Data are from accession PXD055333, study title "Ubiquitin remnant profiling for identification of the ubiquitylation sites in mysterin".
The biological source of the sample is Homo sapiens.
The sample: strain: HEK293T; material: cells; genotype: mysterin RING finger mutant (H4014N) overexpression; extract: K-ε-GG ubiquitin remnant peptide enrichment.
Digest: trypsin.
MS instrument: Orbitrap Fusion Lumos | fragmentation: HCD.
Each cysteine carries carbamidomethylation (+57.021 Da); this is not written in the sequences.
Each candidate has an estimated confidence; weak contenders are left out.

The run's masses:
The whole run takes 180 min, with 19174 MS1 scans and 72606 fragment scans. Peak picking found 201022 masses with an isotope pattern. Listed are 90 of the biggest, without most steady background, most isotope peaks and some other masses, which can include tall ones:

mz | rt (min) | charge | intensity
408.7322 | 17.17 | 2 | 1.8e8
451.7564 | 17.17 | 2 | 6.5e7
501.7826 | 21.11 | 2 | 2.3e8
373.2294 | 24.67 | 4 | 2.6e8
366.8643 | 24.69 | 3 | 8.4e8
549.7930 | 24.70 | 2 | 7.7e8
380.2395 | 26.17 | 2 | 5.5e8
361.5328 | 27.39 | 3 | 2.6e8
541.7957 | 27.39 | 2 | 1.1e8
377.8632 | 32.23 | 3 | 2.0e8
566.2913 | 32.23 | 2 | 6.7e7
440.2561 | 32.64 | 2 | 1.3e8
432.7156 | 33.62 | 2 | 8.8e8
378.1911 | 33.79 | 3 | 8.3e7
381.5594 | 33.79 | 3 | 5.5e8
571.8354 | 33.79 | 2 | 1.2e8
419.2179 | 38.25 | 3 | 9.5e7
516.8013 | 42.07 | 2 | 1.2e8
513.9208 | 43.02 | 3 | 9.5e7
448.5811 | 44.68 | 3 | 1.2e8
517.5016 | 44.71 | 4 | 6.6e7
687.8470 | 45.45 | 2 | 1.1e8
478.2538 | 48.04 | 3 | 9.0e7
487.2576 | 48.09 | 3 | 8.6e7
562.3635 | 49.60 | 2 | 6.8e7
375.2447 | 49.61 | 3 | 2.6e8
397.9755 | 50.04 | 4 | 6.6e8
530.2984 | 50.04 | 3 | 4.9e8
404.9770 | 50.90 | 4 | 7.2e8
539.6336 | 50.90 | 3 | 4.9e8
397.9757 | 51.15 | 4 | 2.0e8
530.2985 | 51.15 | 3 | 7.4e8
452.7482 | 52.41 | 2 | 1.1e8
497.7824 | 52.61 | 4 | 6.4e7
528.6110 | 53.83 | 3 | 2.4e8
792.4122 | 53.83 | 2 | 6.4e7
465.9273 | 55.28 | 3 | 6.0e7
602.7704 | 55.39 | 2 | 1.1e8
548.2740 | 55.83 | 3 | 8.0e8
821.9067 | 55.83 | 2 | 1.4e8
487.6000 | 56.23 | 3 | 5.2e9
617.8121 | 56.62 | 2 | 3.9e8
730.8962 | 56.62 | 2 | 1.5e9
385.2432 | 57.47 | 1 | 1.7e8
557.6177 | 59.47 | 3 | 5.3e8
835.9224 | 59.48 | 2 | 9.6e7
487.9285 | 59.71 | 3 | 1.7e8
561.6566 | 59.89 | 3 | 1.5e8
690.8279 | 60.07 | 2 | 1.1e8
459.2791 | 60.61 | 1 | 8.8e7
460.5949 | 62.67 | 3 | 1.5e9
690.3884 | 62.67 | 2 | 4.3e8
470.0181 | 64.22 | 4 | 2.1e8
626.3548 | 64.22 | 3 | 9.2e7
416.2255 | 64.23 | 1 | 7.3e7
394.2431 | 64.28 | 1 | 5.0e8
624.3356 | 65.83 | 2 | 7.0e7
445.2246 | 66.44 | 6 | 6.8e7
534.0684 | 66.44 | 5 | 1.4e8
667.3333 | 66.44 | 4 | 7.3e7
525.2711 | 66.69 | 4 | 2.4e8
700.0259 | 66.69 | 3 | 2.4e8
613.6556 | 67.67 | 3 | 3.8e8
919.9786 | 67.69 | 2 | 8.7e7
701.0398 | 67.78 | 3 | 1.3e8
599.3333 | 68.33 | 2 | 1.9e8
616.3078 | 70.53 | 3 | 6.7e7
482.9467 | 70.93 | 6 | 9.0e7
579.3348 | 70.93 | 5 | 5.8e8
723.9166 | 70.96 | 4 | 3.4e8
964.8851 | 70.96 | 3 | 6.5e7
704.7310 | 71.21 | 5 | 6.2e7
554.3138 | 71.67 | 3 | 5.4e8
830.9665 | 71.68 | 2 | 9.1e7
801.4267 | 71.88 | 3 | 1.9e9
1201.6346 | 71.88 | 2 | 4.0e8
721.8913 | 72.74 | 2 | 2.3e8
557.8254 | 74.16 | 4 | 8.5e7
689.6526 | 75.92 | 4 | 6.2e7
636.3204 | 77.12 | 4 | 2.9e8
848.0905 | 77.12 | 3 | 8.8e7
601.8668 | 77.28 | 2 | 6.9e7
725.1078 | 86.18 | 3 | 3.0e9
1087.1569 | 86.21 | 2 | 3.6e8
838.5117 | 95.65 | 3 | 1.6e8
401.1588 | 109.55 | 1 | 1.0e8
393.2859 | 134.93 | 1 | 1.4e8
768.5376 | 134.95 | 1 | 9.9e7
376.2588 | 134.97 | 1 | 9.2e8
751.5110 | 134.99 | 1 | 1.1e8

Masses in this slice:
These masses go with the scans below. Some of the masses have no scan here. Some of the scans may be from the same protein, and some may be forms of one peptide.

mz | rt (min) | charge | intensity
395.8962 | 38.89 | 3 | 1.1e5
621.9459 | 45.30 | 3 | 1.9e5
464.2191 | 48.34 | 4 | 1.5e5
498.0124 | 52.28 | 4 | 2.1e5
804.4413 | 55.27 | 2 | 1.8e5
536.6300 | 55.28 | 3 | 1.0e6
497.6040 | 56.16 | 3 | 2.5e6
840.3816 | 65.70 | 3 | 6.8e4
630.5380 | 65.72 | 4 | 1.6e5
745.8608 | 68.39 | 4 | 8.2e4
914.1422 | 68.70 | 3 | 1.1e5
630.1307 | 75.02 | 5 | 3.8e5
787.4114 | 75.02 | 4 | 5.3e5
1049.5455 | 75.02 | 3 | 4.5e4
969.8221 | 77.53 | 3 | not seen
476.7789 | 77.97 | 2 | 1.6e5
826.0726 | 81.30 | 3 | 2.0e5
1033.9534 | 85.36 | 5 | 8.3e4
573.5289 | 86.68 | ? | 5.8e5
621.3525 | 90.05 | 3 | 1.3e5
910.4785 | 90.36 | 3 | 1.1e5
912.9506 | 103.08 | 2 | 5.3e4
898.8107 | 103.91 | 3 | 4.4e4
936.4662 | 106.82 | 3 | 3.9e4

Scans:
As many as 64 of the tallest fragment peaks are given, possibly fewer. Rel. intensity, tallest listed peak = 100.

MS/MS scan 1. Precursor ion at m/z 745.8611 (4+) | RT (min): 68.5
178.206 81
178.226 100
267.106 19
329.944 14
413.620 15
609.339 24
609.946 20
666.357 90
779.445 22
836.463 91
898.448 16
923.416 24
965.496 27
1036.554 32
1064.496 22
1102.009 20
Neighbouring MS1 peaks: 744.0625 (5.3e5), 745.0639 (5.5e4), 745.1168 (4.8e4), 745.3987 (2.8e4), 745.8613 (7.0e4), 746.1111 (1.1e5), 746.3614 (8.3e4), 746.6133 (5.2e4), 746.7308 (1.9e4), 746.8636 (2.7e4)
Possible peptides:
1. EHNFTRPNEK[GG]GEYEVAEGIGSTVFR [strong]
Peak annotations:
  609.339 y5
  666.357 y6
  779.445 y7
  836.463 y8
  965.496 y9
  1036.554 y10
  267.106 b2
  923.416 b14^2

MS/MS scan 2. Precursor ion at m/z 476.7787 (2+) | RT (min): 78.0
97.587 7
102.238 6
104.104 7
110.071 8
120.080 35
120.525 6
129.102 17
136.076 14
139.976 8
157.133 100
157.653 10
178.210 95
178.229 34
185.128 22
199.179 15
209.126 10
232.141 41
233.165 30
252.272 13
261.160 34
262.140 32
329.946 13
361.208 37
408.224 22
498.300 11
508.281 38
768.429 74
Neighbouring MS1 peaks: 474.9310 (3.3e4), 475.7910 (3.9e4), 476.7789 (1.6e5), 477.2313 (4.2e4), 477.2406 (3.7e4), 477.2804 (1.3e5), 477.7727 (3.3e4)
Possible peptides:
1. AIFLFVDK [very strong]
Peak annotations:
  262.140 y2
  361.208 y3
  508.281 y4
  768.429 y6
  185.128 b2
  129.102 y1-H2O
  157.133 a2
  233.165 int. IF-CO
  261.160 int. IF
  120.080 imm F

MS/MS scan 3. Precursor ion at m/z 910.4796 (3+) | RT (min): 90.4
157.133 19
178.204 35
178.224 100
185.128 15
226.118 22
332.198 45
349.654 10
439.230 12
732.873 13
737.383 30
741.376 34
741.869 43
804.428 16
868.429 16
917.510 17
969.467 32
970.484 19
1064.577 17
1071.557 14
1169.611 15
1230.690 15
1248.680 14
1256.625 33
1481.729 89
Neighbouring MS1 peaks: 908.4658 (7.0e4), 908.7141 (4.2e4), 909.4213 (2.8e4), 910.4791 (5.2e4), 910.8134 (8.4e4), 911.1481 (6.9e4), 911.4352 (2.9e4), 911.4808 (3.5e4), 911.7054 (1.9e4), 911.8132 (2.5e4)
Possible peptides:
1. AIFLFVDK[GG]TVPQSSLTMGQLYEK [strong]
Peak annotations:
  737.383 y6
  868.429 y7
  969.467 y8
  1256.625 y11
  1481.729 y13
  741.376 y13^2
  185.128 b2
  332.198 b3
  1248.680 b10
  1230.690 b10-H2O
  157.133 a2
  226.118 int. PQ

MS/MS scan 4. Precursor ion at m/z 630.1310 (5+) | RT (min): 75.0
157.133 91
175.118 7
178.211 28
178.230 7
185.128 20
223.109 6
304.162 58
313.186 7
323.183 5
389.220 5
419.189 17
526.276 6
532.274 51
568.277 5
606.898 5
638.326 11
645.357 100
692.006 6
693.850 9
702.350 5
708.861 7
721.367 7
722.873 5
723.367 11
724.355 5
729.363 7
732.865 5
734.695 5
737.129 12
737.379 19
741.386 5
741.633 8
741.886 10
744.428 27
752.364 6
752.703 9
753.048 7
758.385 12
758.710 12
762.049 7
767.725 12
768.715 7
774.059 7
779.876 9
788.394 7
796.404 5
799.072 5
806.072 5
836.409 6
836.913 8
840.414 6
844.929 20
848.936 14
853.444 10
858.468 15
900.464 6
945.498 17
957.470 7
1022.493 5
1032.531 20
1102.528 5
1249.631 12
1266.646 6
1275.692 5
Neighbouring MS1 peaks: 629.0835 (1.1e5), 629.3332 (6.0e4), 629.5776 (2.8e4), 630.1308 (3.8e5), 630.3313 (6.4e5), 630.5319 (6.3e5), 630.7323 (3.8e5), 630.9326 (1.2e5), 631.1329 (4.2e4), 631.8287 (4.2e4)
Possible peptides:
1. AIQFLHQDSPSLIHGDIK[GG]SSNVLLDER [strong]
Peak annotations:
  175.118 y1
  304.162 y2
  419.189 y3
  532.274 y4
  645.357 y5
  323.183 y5^2
  744.428 y6
  858.468 y7
  945.498 y8
  1032.531 y9
  848.936 y14^2
  185.128 b2
  313.186 b3
  840.414 y14-NH3^2
  1022.493 b9-H2O
  157.133 a2
  389.220 int. IQF
  526.276 int. QFLH

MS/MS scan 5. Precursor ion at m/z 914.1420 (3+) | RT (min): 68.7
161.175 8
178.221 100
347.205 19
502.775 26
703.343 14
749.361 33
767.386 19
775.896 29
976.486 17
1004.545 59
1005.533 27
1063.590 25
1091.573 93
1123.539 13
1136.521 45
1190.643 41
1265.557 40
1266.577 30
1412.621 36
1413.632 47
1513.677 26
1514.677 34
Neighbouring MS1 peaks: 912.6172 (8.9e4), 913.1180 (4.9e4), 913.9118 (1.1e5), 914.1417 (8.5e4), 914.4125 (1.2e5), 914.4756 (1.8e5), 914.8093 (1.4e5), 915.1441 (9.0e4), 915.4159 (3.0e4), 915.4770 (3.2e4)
Possible peptides:
1. IDSK[GG]LGHVVMGNNAVSPYQQVIEK [weak]
Peak annotations:
  1004.545 y8
  502.775 y8^2
  1091.573 y9
  1190.643 y10
  1063.590 b9
  775.896 b14^2
  767.386 b14-NH3^2
Probable co-eluting peptide: GGAGATFECNICLETAR (2+, m/z 913.91): y3 347.205, y6 749.361, y8 976.486, y9 1136.521, y10 1265.557, y12 1513.677

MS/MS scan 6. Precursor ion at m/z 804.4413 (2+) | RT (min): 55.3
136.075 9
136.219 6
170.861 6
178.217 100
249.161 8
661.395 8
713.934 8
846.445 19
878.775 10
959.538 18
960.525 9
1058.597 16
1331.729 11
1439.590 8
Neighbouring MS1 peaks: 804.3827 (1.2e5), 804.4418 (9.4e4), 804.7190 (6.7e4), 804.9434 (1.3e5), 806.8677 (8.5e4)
Possible peptides:
1. YLTTAVITNK[GG]DVR [strong]
Peak annotations:
  846.445 y6
  959.538 y7
  1058.597 y8
  1331.729 y11
  249.161 a2
  136.075 imm Y

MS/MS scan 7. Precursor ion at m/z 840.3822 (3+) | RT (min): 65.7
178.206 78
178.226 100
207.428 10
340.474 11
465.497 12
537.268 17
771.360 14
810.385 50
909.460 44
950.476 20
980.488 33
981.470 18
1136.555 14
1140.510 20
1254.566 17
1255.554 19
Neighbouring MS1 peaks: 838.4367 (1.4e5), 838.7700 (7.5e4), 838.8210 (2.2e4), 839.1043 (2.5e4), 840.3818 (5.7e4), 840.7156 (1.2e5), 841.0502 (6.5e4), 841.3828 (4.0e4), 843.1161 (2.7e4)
Possible peptides:
1. HGEK[GG]GIDVDAENCAVCIENFK [strong]
Peak annotations:
  537.268 y4
  810.385 y6
  909.460 y7
  980.488 y8
  1140.510 y9
  1254.566 y10
  950.476 b8
  1136.555 b10

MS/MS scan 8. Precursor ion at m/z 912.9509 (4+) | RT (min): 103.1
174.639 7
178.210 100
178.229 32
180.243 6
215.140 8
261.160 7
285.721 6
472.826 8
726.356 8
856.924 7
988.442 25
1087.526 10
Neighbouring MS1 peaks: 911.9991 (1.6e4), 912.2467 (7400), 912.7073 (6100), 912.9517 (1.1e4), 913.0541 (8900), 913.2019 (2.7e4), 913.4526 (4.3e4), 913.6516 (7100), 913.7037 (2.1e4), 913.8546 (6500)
Possible peptides:
1. EIYNEK[GG]ELLQGKLDLLSDTNMVDFAMDVYK [very weak]
2. EIYNEKELLQGK[GG]LDLLSDTNMVDFAMDVYK [very weak]
These differ only in where the modification sits.
Peak annotations (top candidate):
  726.356 y6
  988.442 y8
  1087.526 y9
  215.140 a2

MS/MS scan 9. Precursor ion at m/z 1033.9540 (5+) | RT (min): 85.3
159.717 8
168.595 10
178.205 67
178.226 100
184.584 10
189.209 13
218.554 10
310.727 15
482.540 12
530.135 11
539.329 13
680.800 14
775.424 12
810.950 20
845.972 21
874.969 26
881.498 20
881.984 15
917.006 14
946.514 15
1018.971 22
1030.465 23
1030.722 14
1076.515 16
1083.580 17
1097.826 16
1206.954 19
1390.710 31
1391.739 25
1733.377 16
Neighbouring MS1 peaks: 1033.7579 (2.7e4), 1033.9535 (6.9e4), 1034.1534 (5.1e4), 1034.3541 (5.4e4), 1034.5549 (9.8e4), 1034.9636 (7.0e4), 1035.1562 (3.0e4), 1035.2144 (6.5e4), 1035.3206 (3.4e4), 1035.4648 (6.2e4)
Possible peptides: unknown

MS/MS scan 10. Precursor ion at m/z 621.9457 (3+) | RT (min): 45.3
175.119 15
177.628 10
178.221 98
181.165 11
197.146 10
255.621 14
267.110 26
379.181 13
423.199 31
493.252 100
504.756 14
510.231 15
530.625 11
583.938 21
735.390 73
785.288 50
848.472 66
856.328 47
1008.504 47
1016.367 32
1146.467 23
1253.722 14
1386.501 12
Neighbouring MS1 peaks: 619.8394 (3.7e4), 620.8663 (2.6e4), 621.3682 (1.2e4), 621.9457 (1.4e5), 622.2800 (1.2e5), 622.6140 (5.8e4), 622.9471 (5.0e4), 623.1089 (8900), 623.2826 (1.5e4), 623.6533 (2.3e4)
Possible peptides:
1. HEGVSCDACLK[GG]GNFR [very strong]
Peak annotations:
  175.119 y1
  493.252 y4
  735.390 y5
  848.472 y6
  1008.504 y7
  504.756 y7^2
  267.110 b2
  423.199 b4
  510.231 b5
  255.621 b5^2
  785.288 b7
  856.328 b8

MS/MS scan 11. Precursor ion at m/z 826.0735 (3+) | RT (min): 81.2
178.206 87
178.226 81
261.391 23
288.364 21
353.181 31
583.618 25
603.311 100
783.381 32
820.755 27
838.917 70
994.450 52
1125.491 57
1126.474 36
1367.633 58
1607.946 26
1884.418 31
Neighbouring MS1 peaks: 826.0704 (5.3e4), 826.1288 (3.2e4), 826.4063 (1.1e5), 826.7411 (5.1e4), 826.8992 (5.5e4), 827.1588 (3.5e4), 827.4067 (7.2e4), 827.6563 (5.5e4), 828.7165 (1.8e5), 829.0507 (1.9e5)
Possible peptides:
1. QLQAETEPIVK[GG]MFEDPETTR [strong]
Peak annotations:
  603.311 y5
  994.450 y8
  1125.491 y9
  1367.633 y10
  838.917 y13^2
  353.181 b3-NH3

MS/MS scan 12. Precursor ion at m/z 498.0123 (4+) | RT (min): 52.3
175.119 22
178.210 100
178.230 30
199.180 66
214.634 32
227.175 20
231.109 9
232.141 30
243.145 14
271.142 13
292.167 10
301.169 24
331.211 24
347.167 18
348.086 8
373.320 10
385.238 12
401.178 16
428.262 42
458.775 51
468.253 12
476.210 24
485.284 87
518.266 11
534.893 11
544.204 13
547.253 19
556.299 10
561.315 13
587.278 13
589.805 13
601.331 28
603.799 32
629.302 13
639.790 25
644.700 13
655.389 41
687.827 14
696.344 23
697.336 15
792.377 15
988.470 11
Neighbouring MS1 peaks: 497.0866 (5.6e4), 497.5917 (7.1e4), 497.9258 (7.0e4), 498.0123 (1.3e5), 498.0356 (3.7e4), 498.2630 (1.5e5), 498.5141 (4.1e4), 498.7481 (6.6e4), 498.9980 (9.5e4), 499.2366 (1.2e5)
Possible peptides:
1. DK[GG]QNLHENLQGLGPGVR [very strong]
Peak annotations:
  175.119 y1
  331.211 y3
  428.262 y4
  214.634 y4^2
  485.284 y5
  243.145 y5^2
  655.389 y7
  547.253 b8^2
  603.799 b9^2
  696.344 b11^2
  468.253 y5-NH3
  687.827 b11-NH3^2

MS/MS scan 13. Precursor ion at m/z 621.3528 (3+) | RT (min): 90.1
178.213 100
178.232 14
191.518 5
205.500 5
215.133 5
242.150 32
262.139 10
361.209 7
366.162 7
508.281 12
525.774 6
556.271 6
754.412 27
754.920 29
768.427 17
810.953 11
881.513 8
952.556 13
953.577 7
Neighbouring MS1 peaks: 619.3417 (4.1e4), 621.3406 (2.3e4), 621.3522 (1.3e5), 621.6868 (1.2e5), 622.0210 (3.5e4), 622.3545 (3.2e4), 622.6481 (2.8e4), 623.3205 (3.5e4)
Relative to scan 2, the neutral mass is about 909.49 Da heavier. Shared peaks include scan 2's y2, y3, y4 and y6.
Possible peptides:
1. IQLPSEK[GG]AIFLFVDK [very strong]
Peak annotations:
  262.139 y2
  361.209 y3
  508.281 y4
  768.427 y6
  881.513 y7
  952.556 y8
  754.412 y12^2
  810.953 y13^2
  242.150 b2
  556.271 int. PSEK[GG]
  754.920 y12^2 13C

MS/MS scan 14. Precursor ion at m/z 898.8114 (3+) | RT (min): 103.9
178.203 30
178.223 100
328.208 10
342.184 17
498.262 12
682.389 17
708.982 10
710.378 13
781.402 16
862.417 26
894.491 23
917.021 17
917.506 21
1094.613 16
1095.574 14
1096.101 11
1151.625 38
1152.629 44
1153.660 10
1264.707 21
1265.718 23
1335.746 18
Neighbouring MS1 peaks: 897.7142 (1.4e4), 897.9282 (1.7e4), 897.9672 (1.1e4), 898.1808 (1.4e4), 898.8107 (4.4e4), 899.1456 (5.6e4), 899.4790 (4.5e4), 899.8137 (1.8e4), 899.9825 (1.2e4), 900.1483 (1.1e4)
Possible peptides:
1. MPIYGTAQPSAK[GG]ALGSILAYLTDAK [strong]
Peak annotations:
  710.378 y6
  781.402 y7
  894.491 y8
  1094.613 y10
  1151.625 y11
  1264.707 y12
  1335.746 y13
  917.021 y17^2
  1095.574 y21^2
  342.184 b3
  862.417 b8
  498.262 int. PSAK[GG]
  682.389 int. PSAK[GG]AL
  1152.629 y11 13C
  1265.718 y12 13C

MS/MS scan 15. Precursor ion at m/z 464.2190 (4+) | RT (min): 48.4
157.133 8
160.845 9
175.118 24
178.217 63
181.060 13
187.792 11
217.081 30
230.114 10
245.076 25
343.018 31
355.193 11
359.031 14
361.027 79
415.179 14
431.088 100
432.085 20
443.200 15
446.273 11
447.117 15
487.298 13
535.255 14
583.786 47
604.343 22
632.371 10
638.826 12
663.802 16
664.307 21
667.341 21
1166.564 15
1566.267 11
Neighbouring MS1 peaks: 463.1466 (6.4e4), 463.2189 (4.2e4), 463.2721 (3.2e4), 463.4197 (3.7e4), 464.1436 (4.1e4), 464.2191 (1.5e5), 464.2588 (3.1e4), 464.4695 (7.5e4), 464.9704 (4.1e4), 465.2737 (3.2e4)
Possible peptides:
1. DELGICPCK[GG]HAFHR [very strong]
Peak annotations:
  175.118 y1
  667.341 y5
  535.255 y7^2
  1166.564 y8
  583.786 y8^2
  663.802 y9^2
  245.076 b2
  415.179 b4
  217.081 a2
  664.307 y9^2 13C

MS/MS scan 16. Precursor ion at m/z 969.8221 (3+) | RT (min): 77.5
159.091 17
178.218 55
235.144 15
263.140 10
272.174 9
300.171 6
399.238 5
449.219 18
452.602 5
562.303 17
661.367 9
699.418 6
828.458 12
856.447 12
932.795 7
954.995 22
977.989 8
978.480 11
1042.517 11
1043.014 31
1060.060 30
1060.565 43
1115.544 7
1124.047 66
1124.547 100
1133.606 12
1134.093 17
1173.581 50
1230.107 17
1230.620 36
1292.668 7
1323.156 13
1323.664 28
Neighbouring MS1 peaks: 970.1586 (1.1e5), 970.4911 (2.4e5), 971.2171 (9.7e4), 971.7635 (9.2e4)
Possible peptides:
1. YVWLVYEQDRPLK[GG]CDEPILSNR [strong]
Peak annotations:
  699.418 y6
  828.458 y7
  856.447 y13^2
  977.989 y15^2
  1042.517 y16^2
  1124.047 y17^2
  1173.581 y18^2
  1230.107 y19^2
  1323.156 y20^2
  263.140 b2
  449.219 b3
  562.303 b4
  661.367 b5
  1115.544 y17-NH3^2
  235.144 a2
  272.174 int. WL-CO
  300.171 int. WL
  399.238 int. VWL
  159.091 imm W
  1124.547 y17^2 13C
  1323.664 y20^2 13C

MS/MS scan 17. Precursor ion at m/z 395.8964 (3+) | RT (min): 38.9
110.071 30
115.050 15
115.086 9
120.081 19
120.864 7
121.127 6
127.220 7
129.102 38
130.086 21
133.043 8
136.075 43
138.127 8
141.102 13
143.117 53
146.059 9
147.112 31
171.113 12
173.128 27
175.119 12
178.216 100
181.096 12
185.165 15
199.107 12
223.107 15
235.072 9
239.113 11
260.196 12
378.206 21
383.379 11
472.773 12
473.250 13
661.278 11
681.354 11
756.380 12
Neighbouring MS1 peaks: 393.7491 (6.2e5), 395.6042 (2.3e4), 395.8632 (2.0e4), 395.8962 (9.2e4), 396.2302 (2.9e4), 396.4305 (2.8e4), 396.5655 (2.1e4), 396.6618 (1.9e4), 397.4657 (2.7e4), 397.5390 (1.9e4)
Possible peptides: no reliable match

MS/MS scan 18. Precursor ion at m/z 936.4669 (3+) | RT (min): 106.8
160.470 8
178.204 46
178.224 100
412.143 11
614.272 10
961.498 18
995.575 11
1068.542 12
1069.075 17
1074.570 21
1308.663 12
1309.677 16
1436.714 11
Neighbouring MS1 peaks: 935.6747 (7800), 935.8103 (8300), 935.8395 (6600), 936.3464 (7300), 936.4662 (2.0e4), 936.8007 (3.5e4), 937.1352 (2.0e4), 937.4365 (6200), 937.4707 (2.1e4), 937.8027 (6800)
Possible peptides:
1. ENADLEWTAVK[GG]QSFLTEVEQLSR [weak]
Peak annotations:
  961.498 y8
  1074.570 y9
  1308.663 y11
  1436.714 y12
  1068.542 y17^2
  412.143 b4-H2O
  1309.677 y11 13C

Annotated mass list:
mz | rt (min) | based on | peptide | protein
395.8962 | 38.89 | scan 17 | unknown | -
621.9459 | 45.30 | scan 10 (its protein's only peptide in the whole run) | HEGVSCDACLK[GG]GNFR | KCMF1 (rests on one peptide)
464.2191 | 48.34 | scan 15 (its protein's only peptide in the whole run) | DELGICPCK[GG]HAFHR | RNF24 (rests on one peptide)
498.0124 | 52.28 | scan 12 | DK[GG]QNLHENLQGLGPGVR | PALD1
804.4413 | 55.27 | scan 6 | YLTTAVITNK[GG]DVR | EIF3E
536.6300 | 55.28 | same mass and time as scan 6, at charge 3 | YLTTAVITNK[GG]DVR | EIF3E
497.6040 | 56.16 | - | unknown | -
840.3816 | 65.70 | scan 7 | HGEK[GG]GIDVDAENCAVCIENFK | RNF149
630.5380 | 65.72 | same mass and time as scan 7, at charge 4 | HGEK[GG]GIDVDAENCAVCIENFK | RNF149
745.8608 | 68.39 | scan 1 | EHNFTRPNEK[GG]GEYEVAEGIGSTVFR | BTBD10
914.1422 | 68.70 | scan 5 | IDSK[GG]LGHVVMGNNAVSPYQQVIEK (uncertain) | EIF3E, if the peptide is right
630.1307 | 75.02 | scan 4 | AIQFLHQDSPSLIHGDIK[GG]SSNVLLDER | IRAK1
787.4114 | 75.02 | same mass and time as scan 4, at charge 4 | AIQFLHQDSPSLIHGDIK[GG]SSNVLLDER | IRAK1
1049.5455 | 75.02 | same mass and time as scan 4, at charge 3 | AIQFLHQDSPSLIHGDIK[GG]SSNVLLDER | IRAK1
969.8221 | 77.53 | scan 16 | YVWLVYEQDRPLK[GG]CDEPILSNR | PEBP1
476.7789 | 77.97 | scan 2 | AIFLFVDK | GABARAPL2
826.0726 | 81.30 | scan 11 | QLQAETEPIVK[GG]MFEDPETTR | EIF3E
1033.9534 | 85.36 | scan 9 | unknown | -
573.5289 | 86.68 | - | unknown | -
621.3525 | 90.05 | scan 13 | IQLPSEK[GG]AIFLFVDK | GABARAPL2
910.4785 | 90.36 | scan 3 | AIFLFVDK[GG]TVPQSSLTMGQLYEK | GABARAPL2
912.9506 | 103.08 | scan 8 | EIYNEK[GG]ELLQGKLDLLSDTNMVDFAMDVYK (only a guess) | EIF3E, if the peptide is right
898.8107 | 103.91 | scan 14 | MPIYGTAQPSAK[GG]ALGSILAYLTDAK | PALD1
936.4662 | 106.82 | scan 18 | ENADLEWTAVK[GG]QSFLTEVEQLSR (uncertain) | IRAK1, if the peptide is right

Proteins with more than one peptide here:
- Scans 2, 3 and 13: 3 peptides of Gamma-aminobutyric acid receptor-associated protein-like 2 (GABARAPL2, P60520). These scans cover residues 68-97 of its 117 residues.
- Scans 6 and 11: 2 peptides of Eukaryotic translation initiation factor 3 subunit E (EIF3E, P60228). These scans cover residues 83-102 and 256-268 of its 445 residues. Scans 5 and 8 may belong here too.
- Scans 12 and 14: 2 peptides of Paladin (PALD1, Q9ULE6). These scans cover residues 184-200 and 512-536 of its 856 residues.